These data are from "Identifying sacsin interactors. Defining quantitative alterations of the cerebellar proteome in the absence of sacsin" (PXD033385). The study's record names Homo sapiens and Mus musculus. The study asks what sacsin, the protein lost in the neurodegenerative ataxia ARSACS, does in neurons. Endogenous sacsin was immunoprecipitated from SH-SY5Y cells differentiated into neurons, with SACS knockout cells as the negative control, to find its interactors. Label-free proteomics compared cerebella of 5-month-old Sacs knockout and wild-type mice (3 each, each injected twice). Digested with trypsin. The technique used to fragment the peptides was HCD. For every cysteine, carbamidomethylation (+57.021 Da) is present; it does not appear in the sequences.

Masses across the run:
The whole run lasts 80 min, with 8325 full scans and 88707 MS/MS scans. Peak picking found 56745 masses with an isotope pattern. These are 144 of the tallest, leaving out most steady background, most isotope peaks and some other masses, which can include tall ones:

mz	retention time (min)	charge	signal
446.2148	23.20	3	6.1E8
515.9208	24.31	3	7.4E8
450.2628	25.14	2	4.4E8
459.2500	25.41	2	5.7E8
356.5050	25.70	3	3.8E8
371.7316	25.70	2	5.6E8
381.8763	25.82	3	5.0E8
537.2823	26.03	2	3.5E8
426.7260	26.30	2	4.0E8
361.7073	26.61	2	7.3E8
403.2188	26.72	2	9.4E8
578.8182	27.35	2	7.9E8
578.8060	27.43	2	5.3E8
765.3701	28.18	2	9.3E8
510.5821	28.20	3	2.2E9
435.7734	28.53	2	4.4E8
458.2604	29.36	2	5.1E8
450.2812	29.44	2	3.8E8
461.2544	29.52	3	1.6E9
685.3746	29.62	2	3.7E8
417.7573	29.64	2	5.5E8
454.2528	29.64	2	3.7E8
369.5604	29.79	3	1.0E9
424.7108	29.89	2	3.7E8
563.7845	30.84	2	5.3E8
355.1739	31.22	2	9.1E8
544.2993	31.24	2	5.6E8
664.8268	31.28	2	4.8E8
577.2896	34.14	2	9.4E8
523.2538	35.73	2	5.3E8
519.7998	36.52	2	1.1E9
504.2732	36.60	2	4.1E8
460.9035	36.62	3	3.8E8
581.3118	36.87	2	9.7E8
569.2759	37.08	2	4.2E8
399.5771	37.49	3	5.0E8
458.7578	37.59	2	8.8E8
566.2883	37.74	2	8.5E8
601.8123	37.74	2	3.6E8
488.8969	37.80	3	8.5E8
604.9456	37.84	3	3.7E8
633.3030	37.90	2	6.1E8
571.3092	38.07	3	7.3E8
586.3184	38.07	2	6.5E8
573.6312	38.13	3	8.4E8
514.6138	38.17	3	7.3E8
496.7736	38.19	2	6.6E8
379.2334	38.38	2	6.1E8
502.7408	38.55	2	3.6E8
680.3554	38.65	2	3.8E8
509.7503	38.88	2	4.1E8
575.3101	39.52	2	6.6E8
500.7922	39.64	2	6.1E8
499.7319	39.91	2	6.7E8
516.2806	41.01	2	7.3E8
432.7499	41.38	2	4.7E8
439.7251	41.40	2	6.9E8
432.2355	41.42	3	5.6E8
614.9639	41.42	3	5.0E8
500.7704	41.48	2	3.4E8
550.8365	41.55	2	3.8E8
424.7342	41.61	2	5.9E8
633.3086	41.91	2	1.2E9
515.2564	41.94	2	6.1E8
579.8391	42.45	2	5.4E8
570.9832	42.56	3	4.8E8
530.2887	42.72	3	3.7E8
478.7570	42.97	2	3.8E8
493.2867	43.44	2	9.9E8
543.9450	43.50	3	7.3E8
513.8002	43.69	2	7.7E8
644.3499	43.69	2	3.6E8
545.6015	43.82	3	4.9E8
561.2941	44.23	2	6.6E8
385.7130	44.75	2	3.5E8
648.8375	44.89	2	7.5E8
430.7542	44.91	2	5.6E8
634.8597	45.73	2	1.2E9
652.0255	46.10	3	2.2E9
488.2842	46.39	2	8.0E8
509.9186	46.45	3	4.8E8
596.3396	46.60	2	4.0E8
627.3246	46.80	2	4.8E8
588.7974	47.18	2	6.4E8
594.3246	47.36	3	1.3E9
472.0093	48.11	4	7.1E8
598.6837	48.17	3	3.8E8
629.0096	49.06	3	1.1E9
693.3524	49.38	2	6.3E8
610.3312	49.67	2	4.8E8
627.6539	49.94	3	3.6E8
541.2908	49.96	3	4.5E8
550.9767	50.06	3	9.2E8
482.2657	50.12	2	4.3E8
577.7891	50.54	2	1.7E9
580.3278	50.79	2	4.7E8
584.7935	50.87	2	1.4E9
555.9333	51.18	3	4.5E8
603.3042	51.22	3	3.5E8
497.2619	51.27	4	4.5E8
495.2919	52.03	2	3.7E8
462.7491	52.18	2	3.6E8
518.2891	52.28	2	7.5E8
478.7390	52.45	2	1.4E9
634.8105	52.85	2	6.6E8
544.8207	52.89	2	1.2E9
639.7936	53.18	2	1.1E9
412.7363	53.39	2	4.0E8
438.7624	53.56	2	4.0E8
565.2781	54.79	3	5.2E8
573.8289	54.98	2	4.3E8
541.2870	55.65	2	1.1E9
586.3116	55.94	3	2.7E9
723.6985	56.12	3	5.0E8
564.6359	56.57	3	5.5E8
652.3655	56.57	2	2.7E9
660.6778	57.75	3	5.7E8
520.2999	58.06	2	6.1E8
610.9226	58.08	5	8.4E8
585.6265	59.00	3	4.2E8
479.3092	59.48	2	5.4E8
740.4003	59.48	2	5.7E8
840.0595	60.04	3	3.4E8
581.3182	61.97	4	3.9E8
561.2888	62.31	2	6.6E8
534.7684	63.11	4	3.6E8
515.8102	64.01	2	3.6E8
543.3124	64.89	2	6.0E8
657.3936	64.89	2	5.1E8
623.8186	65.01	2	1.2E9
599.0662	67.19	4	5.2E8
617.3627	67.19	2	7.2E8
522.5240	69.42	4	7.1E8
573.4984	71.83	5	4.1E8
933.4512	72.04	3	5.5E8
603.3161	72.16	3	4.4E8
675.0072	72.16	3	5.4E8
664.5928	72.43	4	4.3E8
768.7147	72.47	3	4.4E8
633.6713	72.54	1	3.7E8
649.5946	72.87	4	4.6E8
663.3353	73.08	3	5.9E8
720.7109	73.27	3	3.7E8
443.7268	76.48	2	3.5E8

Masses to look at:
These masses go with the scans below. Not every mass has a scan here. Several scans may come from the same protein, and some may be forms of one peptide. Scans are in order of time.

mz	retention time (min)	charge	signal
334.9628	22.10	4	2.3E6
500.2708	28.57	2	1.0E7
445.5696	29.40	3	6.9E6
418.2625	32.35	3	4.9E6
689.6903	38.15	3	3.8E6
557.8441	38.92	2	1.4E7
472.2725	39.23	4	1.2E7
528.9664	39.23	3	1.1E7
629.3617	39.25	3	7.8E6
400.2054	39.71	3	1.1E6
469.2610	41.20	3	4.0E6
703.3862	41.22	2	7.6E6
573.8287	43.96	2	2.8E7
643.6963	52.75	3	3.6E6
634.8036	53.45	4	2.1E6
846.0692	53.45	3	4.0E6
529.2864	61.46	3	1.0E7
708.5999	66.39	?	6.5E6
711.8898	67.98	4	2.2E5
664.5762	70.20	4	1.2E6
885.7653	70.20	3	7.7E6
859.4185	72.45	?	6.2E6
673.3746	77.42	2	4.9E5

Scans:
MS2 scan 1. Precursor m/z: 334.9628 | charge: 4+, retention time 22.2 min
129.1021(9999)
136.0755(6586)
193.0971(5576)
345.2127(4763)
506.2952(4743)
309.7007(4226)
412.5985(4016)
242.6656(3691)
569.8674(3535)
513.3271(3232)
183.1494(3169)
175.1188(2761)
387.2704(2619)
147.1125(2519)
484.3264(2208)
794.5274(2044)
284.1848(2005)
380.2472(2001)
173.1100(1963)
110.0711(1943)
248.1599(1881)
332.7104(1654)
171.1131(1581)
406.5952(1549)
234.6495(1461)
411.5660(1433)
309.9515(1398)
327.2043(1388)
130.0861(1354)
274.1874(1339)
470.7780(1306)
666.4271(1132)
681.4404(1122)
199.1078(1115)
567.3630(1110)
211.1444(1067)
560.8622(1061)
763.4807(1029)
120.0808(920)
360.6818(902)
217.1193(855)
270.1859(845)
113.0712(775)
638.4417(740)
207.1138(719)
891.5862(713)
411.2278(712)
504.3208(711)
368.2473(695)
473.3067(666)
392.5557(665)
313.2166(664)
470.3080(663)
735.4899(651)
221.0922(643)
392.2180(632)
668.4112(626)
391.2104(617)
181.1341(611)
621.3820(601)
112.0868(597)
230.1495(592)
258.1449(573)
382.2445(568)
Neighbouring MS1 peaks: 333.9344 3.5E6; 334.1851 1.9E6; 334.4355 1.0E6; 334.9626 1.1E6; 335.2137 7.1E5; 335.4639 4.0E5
Top hit: TPLTRVPVKPTK, probability 0.99
Ion assignments:
147.1125	y1 +K
248.1599	y2 +T
345.2127	y3 +P
173.1100	y3 2+
473.3067	y4 +K
513.3271	y9 2+
569.8674	y10 2+ +L
380.2472	y10 3+
412.5985	y11 3+ +P
309.7007	y11 4+
199.1078	b2 +TP
668.4112	b6
129.1021	y1-H2O
130.0861	y1-NH3
230.1495	y2-H2O
327.2043	y3-H2O
504.3208	y9-H2O 2+
560.8622	y10-H2O 2+
171.1131	a2
470.3080	LTRV internal
567.3630	PLTRV internal
112.0868	imm. R-NH3
309.9515	y11 4+ M+1

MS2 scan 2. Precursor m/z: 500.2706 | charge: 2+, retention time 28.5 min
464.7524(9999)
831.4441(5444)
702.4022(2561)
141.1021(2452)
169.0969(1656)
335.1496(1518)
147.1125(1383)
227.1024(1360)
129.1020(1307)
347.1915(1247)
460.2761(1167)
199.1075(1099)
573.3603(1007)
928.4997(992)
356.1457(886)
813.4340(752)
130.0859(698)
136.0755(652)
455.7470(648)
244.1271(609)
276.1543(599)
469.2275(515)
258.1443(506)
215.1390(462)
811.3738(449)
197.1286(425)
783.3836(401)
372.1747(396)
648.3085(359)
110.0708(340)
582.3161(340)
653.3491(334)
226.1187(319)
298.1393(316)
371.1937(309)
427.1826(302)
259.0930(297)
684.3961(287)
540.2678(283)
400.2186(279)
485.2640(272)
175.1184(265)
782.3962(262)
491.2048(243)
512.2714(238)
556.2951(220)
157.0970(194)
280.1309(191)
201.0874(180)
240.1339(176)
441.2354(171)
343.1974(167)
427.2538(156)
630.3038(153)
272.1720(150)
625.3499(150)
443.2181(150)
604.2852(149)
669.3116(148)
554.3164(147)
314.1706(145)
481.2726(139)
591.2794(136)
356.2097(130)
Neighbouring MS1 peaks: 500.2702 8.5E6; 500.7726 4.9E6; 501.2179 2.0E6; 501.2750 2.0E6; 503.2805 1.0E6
Top hit: APEEILAEK, probability 0.99
Ion assignments:
147.1125	y1 +K
276.1543	y2 +E
347.1915	y3 +A
460.2761	y4 +L
573.3603	y5 +I
702.4022	y6 +E
831.4441	y7 +E
928.4997	y8 +P
464.7524	y8 2+
169.0969	b2 +AP
298.1393	b3 +E
427.1826	b4 +E
540.2678	b5 +I
653.3491	b6 +L
129.1020	y1-H2O
130.0859	y1-NH3
258.1443	y2-H2O
684.3961	y6-H2O
813.4340	y7-H2O
455.7470	y8-H2O 2+
280.1309	b3-H2O
141.1021	a2
512.2714	a5
199.1075	PE-CO internal
201.0874	AE internal
227.1024	PE internal
259.0930	EE internal
314.1706	LAE internal
356.1457	PEE internal
372.1747	EEI internal
427.2538	EILA internal
469.2275	PEEI internal
582.3161	PEEIL internal

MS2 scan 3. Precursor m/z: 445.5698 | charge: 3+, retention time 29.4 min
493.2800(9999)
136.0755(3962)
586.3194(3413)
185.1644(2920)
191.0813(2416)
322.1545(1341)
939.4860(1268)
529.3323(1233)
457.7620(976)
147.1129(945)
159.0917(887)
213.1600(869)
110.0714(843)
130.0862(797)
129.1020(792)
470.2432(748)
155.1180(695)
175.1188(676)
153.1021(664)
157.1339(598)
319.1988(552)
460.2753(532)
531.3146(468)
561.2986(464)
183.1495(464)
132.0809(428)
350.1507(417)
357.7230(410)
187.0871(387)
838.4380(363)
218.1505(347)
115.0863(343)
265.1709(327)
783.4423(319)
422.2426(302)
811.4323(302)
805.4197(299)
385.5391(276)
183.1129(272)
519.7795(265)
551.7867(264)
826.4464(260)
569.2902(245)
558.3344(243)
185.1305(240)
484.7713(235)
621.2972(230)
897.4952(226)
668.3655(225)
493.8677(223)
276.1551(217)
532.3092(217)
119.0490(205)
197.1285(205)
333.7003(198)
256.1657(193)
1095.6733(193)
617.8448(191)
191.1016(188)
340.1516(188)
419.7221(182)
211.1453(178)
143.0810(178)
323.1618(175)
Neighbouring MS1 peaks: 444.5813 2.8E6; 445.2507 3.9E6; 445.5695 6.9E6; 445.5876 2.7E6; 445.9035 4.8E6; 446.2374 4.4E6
Top hit: YWAAERVQGVR, probability 0.99
Ion assignments:
175.1188	y1 +R
558.3344	y5
357.7230	y6 2+ +R
422.2426	y7 2+ +E
457.7620	y8 2+ +A
493.2800	y9 2+ +A
586.3194	y10 2+ +W
350.1507	b2 +YW
826.4464	y7-NH3
897.4952	y8-NH3
484.7713	y9-NH3 2+
322.1545	a2
115.0863	AA-CO internal
143.0810	AA internal
136.0755	imm. Y
159.0917	imm. W

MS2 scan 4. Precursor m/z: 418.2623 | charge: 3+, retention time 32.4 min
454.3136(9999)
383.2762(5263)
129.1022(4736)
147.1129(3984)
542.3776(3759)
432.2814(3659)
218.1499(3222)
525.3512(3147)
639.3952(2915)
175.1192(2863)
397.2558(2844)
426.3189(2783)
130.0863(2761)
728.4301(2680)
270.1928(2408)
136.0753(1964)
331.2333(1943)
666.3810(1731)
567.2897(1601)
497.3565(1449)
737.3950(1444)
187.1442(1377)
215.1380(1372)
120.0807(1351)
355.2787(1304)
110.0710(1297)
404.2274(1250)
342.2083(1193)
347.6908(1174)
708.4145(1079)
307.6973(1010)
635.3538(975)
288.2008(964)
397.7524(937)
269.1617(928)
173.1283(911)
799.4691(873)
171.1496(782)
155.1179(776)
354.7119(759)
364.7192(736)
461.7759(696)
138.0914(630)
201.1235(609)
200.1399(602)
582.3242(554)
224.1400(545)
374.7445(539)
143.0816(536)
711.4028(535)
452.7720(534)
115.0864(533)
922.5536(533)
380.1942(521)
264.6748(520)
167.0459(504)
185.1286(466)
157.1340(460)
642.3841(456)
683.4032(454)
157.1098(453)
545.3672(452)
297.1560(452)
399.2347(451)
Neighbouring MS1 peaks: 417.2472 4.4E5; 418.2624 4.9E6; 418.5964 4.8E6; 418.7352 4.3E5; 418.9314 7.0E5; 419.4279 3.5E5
Top hit: RIIAANS[Dehydrated]ITLAK, probability 0.90
Ion assignments:
147.1129	y1 +K
218.1499	y2 +A
331.2333	y3 +L
432.2814	y4 +T
545.3672	y5 +I
307.6973	y6 2+ +S[Dehydrated]
728.4301	y7 +N
364.7192	y7 2+
799.4691	y8 +A
270.1928	b2 +RI
383.2762	b3 +I
454.3136	b4 +A
525.3512	b5 +A
639.3952	b6 +N
708.4145	b7 +S[Dehydrated]
354.7119	b7 2+
922.5536	b9 +IT
461.7759	b9 2+
129.1022	y1-H2O
130.0863	y1-NH3
200.1399	y2-H2O
201.1235	y2-NH3
264.6748	y5-NH3 2+
711.4028	y7-NH3
452.7720	b9-H2O 2+
355.2787	a3
426.3189	a4
497.3565	a5
115.0864	AA-CO internal
143.0816	AA internal
157.1340	IA-CO internal
185.1286	IA internal
187.1442	IT-CO internal
215.1380	IT internal
297.1560	NS[Dehydrated]I internal

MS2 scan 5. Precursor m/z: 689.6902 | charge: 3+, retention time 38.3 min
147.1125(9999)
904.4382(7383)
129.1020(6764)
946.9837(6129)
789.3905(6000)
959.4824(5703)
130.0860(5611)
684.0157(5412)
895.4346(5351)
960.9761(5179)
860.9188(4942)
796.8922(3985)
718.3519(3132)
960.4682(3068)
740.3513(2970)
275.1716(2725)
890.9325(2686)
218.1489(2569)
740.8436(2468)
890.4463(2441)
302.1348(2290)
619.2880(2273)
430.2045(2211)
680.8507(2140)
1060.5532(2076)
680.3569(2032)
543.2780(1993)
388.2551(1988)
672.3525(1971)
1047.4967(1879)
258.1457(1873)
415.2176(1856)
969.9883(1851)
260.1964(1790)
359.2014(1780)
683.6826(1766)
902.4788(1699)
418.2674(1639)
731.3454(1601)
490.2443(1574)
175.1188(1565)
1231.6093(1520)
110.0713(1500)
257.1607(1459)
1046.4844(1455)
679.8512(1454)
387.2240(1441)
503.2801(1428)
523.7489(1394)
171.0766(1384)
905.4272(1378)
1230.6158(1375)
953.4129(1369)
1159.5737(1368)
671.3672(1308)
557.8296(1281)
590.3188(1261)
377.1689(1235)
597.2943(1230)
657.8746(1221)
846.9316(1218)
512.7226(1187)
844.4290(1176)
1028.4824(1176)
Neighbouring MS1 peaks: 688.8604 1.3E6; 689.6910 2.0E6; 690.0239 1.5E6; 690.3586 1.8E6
Top hit: RSHENEAEALRGEIQSLK, probability 0.90
Ion assignments:
147.1125	y1 +K
260.1964	y2 +L
557.8296	y10 2+
657.8746	y12 2+ +AE
377.1689	b6 2+
953.4129	b8 +AE
512.7226	b9 2+ +A
740.3513	b13 2+
796.8922	b14 2+ +I
860.9188	b15 2+ +Q
904.4382	b16 2+ +S
960.9761	b17 2+ +L
129.1020	y1-H2O
130.0860	y1-NH3
946.9837	y17-H2O 2+
731.3454	b13-H2O 2+
895.4346	b16-H2O 2+
683.6826	p-H2O 3+
684.0157	p-NH3 3+
110.0713	imm. H
Apparently also in the isolation window: STETGLAVEMPSR (2+), giving y1 175.1188, y3 359.2014, y4 490.2443, y5 619.2880, y6 718.3519, y7 789.3905, y8 902.4788

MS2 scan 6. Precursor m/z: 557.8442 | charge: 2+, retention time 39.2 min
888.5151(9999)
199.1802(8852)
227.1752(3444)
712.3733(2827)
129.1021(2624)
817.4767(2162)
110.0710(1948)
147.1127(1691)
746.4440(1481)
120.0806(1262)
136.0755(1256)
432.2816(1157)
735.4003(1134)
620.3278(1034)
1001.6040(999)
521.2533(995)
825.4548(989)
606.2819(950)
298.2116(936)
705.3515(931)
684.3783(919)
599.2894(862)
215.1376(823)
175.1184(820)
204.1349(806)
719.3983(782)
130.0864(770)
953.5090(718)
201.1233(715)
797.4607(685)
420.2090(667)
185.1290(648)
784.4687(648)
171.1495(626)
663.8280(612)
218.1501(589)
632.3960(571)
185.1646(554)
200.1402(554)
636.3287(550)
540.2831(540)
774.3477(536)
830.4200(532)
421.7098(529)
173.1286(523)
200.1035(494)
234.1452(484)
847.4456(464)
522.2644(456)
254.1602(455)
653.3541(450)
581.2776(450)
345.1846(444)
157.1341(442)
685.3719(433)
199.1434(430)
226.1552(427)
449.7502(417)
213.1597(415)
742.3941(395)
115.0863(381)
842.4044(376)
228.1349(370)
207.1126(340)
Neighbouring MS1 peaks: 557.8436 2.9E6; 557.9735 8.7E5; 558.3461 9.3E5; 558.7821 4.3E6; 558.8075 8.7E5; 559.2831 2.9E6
Compared with scan 4, this peptide measures about 138.09 Da lighter. Shared peaks include scan 4's y1, y2 and y4.
Top hit: IIAANSITLAK, probability 0.99
Ion assignments:
147.1127	y1 +K
218.1501	y2 +A
432.2816	y4 +TL
632.3960	y6 +SI
746.4440	y7 +N
817.4767	y8 +A
888.5151	y9 +A
1001.6040	y10 +I
227.1752	b2 +II
298.2116	b3 +A
129.1021	y1-H2O
130.0864	y1-NH3
200.1402	y2-H2O
201.1233	y2-NH3
199.1802	a2
157.1341	IA-CO internal
185.1290	IA internal
215.1376	IT internal

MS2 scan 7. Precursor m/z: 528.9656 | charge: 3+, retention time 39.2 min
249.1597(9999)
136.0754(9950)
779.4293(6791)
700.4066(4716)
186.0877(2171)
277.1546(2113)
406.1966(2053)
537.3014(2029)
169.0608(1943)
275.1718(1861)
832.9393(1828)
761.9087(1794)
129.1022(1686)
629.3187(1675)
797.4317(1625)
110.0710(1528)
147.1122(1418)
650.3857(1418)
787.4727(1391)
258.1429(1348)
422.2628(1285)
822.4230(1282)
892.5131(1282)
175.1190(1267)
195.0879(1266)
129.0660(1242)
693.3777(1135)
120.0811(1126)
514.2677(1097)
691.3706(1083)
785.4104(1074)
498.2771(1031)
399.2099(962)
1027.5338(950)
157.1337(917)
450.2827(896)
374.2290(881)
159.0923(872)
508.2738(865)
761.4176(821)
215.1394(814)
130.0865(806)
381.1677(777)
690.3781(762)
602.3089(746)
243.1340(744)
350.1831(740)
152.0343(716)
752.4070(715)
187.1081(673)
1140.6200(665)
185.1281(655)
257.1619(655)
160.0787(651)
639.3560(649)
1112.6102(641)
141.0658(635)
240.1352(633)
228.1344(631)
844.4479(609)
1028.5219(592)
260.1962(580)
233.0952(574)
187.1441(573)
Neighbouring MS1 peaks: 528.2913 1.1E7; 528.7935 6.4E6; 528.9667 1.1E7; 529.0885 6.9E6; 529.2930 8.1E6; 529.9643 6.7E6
Top hit: GQPRYPVNSVNILK, probability 0.99
Ion assignments:
147.1122	y1 +K
260.1962	y2 +L
187.1441	y3 2+ +I
787.4727	y7
700.4066	y12 2+
186.0877	b2 +GQ
602.3089	b5 +PRY
350.1831	b6 2+ +P
129.1022	y1-H2O
130.0865	y1-NH3
169.0608	b2-NH3
136.0754	imm. Y
Apparently also in the isolation window: YIEIYVQK (2+), giving y2 275.1718, b2 277.1546, b3 406.1966, y4 537.3014, y5 650.3857, y6 779.4293, y7 892.5131

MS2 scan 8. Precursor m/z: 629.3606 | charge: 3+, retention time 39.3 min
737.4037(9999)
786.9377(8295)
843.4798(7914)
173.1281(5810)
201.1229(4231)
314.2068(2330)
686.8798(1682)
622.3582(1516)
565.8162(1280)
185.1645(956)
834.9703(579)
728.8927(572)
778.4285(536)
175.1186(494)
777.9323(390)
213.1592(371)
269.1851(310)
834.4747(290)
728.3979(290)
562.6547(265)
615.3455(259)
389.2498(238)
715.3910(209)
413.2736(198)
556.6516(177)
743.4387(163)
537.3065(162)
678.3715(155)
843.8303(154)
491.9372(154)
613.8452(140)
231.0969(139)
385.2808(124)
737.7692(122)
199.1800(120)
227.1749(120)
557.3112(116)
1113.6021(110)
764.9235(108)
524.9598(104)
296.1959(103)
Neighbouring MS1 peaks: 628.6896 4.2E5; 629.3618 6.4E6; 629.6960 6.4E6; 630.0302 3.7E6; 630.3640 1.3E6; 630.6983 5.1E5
Top hit: SLLVTELGSSRKPETLR, probability 0.99
Ion assignments:
175.1186	y1 +R
389.2498	y3 +TL
615.3455	y5 +PE
743.4387	y6 +K
537.3065	y9 2+ +SSR
565.8162	y10 2+ +G
622.3582	y11 2+ +L
686.8798	y12 2+ +E
737.4037	y13 2+ +T
786.9377	y14 2+ +V
524.9598	y14 3+
843.4798	y15 2+ +L
562.6547	y15 3+
201.1229	b2 +SL
314.2068	b3 +L
413.2736	b4 +V
1113.6021	y10-NH3
613.8452	y11-NH3 2+
678.3715	y12-NH3 2+
728.3979	y13-H2O 2+
728.8927	y13-NH3 2+
777.9323	y14-H2O 2+
778.4285	y14-NH3 2+
834.4747	y15-H2O 2+
834.9703	y15-NH3 2+
296.1959	b3-H2O
173.1281	a2
385.2808	a4
185.1645	LV-CO internal
199.1800	LL-CO internal
213.1592	LV internal
227.1749	LL internal
231.0969	TE internal

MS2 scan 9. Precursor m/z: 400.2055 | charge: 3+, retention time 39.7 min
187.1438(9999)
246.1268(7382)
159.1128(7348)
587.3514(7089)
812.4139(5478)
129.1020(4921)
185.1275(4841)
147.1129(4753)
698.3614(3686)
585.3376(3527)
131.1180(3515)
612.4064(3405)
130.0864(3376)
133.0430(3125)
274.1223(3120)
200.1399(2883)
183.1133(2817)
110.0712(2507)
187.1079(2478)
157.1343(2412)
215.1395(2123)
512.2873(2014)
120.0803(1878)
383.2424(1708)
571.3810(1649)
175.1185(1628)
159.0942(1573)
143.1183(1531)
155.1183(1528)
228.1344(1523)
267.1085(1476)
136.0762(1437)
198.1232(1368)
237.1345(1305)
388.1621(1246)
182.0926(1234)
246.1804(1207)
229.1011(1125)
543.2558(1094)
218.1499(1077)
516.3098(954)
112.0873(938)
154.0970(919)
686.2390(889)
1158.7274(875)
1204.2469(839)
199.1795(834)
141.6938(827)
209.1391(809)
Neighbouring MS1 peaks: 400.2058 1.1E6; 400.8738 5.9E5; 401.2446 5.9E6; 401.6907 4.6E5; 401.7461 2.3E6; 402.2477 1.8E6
Top hit: LCLNWEHVK, probability 0.99
Ion assignments:
147.1129	y1 +K
246.1804	y2 +V
383.2424	y3 +H
512.2873	y4 +E
698.3614	y5 +W
812.4139	y6 +N
543.2558	y8 2+ +CL
274.1223	b2 +LC
129.1020	y1-H2O
130.0864	y1-NH3
246.1268	a2
388.1621	CLN internal
110.0712	imm. H
133.0430	imm. C(cam)
159.0942	imm. W

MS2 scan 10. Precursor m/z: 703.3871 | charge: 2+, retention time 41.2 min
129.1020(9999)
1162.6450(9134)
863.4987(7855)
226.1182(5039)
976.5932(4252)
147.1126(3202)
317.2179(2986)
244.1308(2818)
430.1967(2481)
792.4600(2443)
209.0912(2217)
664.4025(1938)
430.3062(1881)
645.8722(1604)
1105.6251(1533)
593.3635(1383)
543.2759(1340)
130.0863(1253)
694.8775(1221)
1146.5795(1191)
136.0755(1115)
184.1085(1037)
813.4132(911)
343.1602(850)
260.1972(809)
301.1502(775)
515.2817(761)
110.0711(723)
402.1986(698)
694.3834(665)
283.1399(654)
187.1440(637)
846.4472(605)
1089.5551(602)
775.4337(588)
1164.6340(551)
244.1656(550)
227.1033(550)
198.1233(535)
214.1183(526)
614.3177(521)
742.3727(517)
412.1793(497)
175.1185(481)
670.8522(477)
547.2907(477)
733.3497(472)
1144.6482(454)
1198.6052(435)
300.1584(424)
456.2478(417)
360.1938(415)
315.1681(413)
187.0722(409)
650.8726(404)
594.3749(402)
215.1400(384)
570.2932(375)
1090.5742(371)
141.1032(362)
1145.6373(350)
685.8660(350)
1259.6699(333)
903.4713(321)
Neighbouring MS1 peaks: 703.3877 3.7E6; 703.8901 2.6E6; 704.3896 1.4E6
Top hit: DKGEIAQAYIGLK, probability 0.99
Ion assignments:
147.1126	y1 +K
260.1972	y2 +L
317.2179	y3 +G
430.3062	y4 +I
593.3635	y5 +Y
664.4025	y6 +A
792.4600	y7 +Q
863.4987	y8 +A
976.5932	y9 +I
1105.6251	y10 +E
1162.6450	y11 +G
645.8722	y12 2+ +K
244.1308	b2 +DK
301.1502	b3 +G
430.1967	b4 +E
543.2759	b5 +I
614.3177	b6 +A
742.3727	b7 +Q
813.4132	b8 +A
1089.5551	b10 +YI
1146.5795	b11 +G
1259.6699	b12 +L
129.1020	y1-H2O
130.0863	y1-NH3
775.4337	y7-NH3
1144.6482	y11-H2O
226.1182	b2-H2O
227.1033	b2-NH3
283.1399	b3-H2O
412.1793	b4-H2O
402.1986	a4
515.2817	a5
694.3834	p-H2O 2+
694.8775	p-NH3 2+
187.0722	GE internal
315.1681	KGE internal
136.0755	imm. Y

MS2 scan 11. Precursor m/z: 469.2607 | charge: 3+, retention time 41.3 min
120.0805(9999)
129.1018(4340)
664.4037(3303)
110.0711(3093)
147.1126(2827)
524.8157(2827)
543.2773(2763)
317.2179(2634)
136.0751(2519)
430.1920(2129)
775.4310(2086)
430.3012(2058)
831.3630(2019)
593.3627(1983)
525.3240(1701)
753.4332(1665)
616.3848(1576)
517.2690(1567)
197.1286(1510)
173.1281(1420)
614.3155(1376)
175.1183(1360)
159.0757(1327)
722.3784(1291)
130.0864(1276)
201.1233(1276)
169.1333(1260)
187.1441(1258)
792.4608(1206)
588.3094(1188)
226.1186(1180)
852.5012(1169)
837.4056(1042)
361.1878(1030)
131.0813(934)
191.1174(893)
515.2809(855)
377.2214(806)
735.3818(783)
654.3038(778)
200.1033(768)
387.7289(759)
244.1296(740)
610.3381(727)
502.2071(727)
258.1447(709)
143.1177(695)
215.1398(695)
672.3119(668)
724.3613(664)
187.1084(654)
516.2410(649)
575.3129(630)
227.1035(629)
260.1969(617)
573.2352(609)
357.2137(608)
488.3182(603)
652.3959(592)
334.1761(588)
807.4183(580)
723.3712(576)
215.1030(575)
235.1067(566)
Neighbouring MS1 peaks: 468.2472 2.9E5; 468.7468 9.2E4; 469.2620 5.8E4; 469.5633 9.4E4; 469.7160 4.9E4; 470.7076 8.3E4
The same neutral mass as scan 10, at another charge and at about the same time. The peaks in common include scan 10's b6, y1, y2, y3, y4, y5, y6 and y7.
Top hit: DKGEIAQAYIGLK, probability 0.99
Ion assignments:
147.1126	y1 +K
260.1969	y2 +L
317.2179	y3 +G
430.3012	y4 +I
593.3627	y5 +Y
664.4037	y6 +A
792.4608	y7 +Q
244.1296	b2 +DK
430.1920	b4 +GE
543.2773	b5 +I
614.3155	b6 +A
129.1018	y1-H2O
130.0864	y1-NH3
775.4310	y7-NH3
226.1186	b2-H2O
227.1035	b2-NH3
724.3613	b7-H2O
515.2809	a5
334.1761	YIG internal
136.0751	imm. Y
Apparently also in the isolation window: KDIPVVHQLLSR (3+), giving y1 175.1183, b3 357.2137, y4 488.3182, y6 753.4332, y7 852.5012

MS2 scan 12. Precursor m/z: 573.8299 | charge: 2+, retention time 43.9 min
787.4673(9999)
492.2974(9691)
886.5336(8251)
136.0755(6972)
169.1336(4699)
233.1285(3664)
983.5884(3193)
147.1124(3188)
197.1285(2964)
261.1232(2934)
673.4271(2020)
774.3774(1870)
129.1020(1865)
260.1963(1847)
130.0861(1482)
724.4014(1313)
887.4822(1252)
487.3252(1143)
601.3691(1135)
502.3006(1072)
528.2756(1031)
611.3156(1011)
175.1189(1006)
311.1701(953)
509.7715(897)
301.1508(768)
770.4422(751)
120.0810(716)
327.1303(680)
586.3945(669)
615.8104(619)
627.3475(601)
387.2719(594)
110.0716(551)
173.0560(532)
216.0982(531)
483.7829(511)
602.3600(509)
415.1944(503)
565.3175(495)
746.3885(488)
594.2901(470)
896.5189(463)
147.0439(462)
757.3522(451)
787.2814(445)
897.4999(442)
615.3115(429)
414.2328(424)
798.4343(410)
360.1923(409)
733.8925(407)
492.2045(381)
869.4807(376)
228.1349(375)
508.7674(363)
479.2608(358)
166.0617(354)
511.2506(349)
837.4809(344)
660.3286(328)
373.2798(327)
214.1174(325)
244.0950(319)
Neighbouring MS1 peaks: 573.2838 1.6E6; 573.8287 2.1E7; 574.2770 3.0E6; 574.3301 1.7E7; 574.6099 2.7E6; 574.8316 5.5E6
Against scan 7, this peptide measures about 438.23 Da lighter. Shared peaks include scan 7's y1, y2 and y7.
Top hit: YPVNSVNILK, probability 0.99
Ion assignments:
147.1124	y1 +K
260.1963	y2 +L
373.2798	y3 +I
487.3252	y4 +N
586.3945	y5 +V
673.4271	y6 +S
787.4673	y7 +N
886.5336	y8 +V
983.5884	y9 +P
492.2974	y9 2+
261.1232	b2 +YP
360.1923	b3 +V
660.3286	b6 +NSV
774.3774	b7 +N
129.1020	y1-H2O
130.0861	y1-NH3
770.4422	y7-NH3
483.7829	y9-NH3 2+
757.3522	b7-NH3
233.1285	a2
565.3175	p-NH3 2+
169.1336	PV-CO internal
197.1285	PV internal
214.1174	VN internal
228.1349	NI internal
301.1508	VNS internal
311.1701	PVN internal
414.2328	SVNI internal
415.1944	NSVN internal
611.3156	PVNSVN internal
136.0755	imm. Y

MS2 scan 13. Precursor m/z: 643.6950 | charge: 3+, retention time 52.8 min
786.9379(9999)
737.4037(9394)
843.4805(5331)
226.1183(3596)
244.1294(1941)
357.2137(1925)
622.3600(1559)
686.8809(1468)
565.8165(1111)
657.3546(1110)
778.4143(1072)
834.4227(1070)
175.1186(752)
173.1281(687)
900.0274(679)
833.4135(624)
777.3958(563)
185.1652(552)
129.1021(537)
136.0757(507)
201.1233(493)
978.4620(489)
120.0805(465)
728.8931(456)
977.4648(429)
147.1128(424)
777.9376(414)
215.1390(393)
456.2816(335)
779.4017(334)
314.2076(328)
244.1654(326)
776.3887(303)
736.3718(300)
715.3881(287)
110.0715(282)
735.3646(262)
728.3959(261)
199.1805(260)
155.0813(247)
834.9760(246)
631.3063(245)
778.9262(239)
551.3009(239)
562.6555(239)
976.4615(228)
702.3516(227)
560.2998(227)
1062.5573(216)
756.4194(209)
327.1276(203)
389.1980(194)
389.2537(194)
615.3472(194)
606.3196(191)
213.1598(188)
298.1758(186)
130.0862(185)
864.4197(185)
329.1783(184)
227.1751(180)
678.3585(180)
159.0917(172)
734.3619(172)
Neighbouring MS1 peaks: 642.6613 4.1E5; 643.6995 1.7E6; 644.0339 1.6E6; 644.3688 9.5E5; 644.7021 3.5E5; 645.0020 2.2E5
Relative to scan 8, this peptide measures about 43.00 Da heavier. Recurring here: scan 8's y5, y10 2+, y11 2+, y12 2+, y13 2+, y14 2+, y15 2+ and y15 3+. Moved by the same mass: that scan's b2 to 244.1294, b3 to 357.2137, b4 to 456.2816.
Top hit: [Carbamyl]-SLLVTELGSSRKPETLR, probability 0.90
Ion assignments:
175.1186	y1 +R
389.2537	y3 +TL
615.3472	y5 +PE
565.8165	y10 2+
622.3600	y11 2+ +L
686.8809	y12 2+ +E
737.4037	y13 2+ +T
786.9379	y14 2+ +V
843.4805	y15 2+ +L
562.6555	y15 3+
900.0274	y16 2+ +L
244.1294	b2 +[Carbamyl]-SL
357.2137	b3 +L
456.2816	b4 +V
728.3959	y13-H2O 2+
728.8931	y13-NH3 2+
777.9376	y14-H2O 2+
226.1183	b2-H2O
173.1281	VT-CO internal
185.1652	LV-CO internal
199.1805	LL-CO internal
201.1233	VT internal
213.1598	LV internal
215.1390	TL internal
227.1751	LL internal
314.2076	LVT internal

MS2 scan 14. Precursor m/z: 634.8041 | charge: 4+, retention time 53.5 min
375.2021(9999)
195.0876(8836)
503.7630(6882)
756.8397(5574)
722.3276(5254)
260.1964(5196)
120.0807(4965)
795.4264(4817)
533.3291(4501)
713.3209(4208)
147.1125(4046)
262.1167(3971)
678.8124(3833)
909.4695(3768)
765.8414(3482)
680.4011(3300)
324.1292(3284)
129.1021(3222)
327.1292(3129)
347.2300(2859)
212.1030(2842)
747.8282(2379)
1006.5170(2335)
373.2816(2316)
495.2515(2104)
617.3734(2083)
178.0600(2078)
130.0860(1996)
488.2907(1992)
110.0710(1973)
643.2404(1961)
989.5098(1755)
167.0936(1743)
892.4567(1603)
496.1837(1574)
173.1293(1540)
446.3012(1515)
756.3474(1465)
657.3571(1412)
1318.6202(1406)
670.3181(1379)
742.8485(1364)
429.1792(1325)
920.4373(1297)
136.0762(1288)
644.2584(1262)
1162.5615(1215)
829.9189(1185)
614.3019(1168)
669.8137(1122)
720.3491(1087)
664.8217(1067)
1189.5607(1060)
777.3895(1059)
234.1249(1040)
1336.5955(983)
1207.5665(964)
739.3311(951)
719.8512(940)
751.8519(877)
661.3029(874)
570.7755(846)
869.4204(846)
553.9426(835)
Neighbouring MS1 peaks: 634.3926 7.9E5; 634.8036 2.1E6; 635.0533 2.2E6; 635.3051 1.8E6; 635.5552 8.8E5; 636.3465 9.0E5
Top hit: GHEGDFLIRDSESSPNDFSVSLK, probability 0.99
Ion assignments:
147.1125	y1 +K
260.1964	y2 +L
347.2300	y3 +S
446.3012	y4 +V
533.3291	y5 +S
680.4011	y6 +F
795.4264	y7 +D
909.4695	y8 +N
1006.5170	y9 +P
503.7630	y9 2+
756.3474	y14 2+
195.0876	b2 +GH
324.1292	b3 +E
496.1837	b5 +GD
643.2404	b6 +F
869.4204	b8 +LI
570.7755	b10 2+ +RD
678.8124	b12 2+ +SE
722.3276	b13 2+ +S
765.8414	b14 2+ +S
129.1021	y1-H2O
130.0860	y1-NH3
495.2515	y9-NH3 2+
1162.5615	y11-H2O
747.8282	y14-NH3 2+
669.8137	b12-H2O 2+
713.3209	b13-H2O 2+
756.8397	b14-H2O 2+
167.0936	a2
212.1030	PN internal
327.1292	PND internal
110.0710	imm. H
120.0807	imm. F
670.3181	b12-H2O 2+ M+1

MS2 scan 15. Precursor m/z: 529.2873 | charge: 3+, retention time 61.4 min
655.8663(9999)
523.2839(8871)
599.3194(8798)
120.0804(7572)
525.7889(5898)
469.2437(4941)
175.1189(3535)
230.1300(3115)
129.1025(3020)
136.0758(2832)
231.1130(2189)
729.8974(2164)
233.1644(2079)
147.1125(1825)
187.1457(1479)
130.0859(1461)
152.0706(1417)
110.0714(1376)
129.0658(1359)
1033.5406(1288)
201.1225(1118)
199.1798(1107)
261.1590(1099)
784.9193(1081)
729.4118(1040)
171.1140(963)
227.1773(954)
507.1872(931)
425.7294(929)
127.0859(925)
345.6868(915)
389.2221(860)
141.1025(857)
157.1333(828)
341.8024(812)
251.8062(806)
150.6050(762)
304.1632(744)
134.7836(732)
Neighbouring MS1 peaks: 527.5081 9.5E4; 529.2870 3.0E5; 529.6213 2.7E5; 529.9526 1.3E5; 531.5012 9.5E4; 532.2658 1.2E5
Top hit: QFLFLSINRYER, probability 0.99
Ion assignments:
175.1189	y1 +R
304.1632	y2 +E
425.7294	y6 2+
469.2437	y7 2+ +S
525.7889	y8 2+ +L
599.3194	y9 2+ +F
655.8663	y10 2+ +L
729.4118	y11 2+ +F
389.2221	b3 +QFL
1033.5406	y8-NH3
523.2839	p-H2O 3+
201.1225	LS internal
233.1644	FL-CO internal
261.1590	FL internal
120.0804	imm. F
136.0758	imm. Y

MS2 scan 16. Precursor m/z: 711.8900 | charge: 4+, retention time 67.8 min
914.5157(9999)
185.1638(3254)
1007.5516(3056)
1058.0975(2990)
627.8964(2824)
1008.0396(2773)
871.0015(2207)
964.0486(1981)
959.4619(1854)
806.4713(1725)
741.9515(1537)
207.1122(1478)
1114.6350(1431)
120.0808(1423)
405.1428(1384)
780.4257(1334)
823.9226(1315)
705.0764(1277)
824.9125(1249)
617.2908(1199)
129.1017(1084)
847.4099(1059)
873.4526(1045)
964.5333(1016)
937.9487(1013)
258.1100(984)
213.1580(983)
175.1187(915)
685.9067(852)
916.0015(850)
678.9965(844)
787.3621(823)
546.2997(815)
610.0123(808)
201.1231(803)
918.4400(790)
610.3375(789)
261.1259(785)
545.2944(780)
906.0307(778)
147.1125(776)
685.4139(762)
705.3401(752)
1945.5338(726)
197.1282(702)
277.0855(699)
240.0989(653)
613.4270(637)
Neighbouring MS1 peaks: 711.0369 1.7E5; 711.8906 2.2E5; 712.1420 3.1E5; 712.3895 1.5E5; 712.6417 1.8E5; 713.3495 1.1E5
Top hit: VLM[Oxidation]EQLTSVSEELDVRKEEVLILR, probability 0.99
Ion assignments:
175.1187	y1 +R
627.8964	y10 2+
685.4139	y11 2+ +D
741.9515	y12 2+ +L
806.4713	y13 2+ +E
871.0015	y14 2+ +E
914.5157	y15 2+ +S
610.0123	y15 3+
964.0486	y16 2+ +V
1007.5516	y17 2+ +S
1058.0975	y18 2+ +T
1114.6350	y19 2+ +L
213.1580	b2 +VL
617.2908	b5 +M[Oxidation]EQ
185.1638	a2
240.0989	EQ-H2O internal
258.1100	EQ internal
261.1259	LM[Oxidation] internal
277.0855	M[Oxidation]E internal
405.1428	M[Oxidation]EQ internal

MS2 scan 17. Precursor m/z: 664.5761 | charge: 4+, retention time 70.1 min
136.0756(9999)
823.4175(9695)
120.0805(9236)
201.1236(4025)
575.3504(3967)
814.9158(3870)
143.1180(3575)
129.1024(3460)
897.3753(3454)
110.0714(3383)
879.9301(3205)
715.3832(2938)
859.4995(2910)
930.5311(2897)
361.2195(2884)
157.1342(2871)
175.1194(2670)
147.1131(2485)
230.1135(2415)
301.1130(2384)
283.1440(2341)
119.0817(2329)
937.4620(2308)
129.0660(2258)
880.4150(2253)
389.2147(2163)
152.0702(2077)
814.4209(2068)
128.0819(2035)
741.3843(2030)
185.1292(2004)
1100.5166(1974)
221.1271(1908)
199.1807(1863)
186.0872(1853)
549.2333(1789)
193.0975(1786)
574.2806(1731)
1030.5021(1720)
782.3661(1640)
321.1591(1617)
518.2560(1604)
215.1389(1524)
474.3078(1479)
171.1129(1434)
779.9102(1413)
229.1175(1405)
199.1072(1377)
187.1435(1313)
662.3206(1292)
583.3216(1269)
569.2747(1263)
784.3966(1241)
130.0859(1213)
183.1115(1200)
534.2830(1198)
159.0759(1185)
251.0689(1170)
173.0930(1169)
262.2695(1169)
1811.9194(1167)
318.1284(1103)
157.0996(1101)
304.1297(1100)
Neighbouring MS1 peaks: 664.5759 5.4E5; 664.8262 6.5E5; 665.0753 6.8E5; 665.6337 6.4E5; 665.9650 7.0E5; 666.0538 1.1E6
Top hit: GAGYTFGQDISETFNHANGLTLVSR, probability 0.99
Ion assignments:
175.1194	y1 +R
361.2195	y3 +VS
474.3078	y4 +L
575.3504	y5 +T
859.4995	y8 +NGL
930.5311	y9 +A
715.3832	y13 2+
779.9102	y14 2+ +E
823.4175	y15 2+ +S
129.0660	b2 +GA
186.0872	b3 +G
897.3753	b9
814.4209	y15-H2O 2+
143.1180	GL-CO internal
171.1129	GL internal
183.1115	IS-H2O internal
187.1435	LT-CO internal
201.1236	IS internal
215.1389	LT internal
229.1175	DI internal
301.1130	GQD internal
318.1284	SET internal
110.0714	imm. H
120.0805	imm. F
136.0756	imm. Y
814.9158	y15-H2O 2+ M+1

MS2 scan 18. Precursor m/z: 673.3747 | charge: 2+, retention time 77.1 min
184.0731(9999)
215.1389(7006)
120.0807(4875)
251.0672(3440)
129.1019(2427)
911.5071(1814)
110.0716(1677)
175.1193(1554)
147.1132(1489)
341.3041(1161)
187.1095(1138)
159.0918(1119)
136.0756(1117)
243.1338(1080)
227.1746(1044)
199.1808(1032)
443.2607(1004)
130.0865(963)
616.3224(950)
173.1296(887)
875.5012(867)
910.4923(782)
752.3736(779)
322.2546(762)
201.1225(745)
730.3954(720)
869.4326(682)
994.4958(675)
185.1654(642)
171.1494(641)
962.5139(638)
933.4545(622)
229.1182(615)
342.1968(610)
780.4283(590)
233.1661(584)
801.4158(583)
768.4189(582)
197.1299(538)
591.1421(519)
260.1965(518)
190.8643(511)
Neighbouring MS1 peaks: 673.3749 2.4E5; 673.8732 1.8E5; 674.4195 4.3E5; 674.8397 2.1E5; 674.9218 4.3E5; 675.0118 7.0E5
Top hit: unidentified

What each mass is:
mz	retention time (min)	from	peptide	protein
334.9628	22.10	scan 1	TPLTRVPVKPTK	Myo5a
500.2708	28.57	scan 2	APEEILAEK	Ces1c (or a close relative)
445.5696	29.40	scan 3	YWAAERVQGVR	Scrn3
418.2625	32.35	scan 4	RIIAANS[Dehydrated]ITLAK	Impa1
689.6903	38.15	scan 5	RSHENEAEALRGEIQSLK	Myo5a
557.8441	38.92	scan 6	IIAANSITLAK	Impa1
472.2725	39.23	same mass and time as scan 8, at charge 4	SLLVTELGSSRKPETLR	Impa1
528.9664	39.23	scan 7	GQPRYPVNSVNILK	Tcp1
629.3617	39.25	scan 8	SLLVTELGSSRKPETLR	Impa1
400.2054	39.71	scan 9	LCLNWEHVK	Cntn6
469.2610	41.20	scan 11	DKGEIAQAYIGLK	Myo5a
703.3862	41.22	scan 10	DKGEIAQAYIGLK	Myo5a
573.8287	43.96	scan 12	YPVNSVNILK	Tcp1
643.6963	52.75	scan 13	[Carbamyl]-SLLVTELGSSRKPETLR	Impa1
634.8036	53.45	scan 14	GHEGDFLIRDSESSPNDFSVSLK	Nck1
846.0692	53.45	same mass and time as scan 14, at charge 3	GHEGDFLIRDSESSPNDFSVSLK	Nck1
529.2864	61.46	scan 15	QFLFLSINRYER	Alg2
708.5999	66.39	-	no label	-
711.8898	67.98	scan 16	VLM[Oxidation]EQLTSVSEELDVRKEEVLILR	Myo5a
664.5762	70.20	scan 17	GAGYTFGQDISETFNHANGLTLVSR	Ppp2ca (or a close relative)
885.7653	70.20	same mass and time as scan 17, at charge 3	GAGYTFGQDISETFNHANGLTLVSR	Ppp2ca (or a close relative)
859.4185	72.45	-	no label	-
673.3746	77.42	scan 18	no label	-

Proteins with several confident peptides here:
- Scans 1, 5, 10, 11 and 16: 4 peptides of Unconventional myosin-Va (Myo5a, Q99104). These scans cover residues 610-621, 1247-1270, 1304-1316 and 1331-1348 of its 1853 residues.
- Scans 4, 6, 8 and 13: 3 peptides of Inositol monophosphatase 1 (Impa1, O55023). These scans cover residues 157-173 and 249-260 of its 277 residues.
- Scans 7 and 12: 2 peptides of T-complex protein 1 subunit alpha (Tcp1, P11983). These scans cover residues 186-199 of its 556 residues.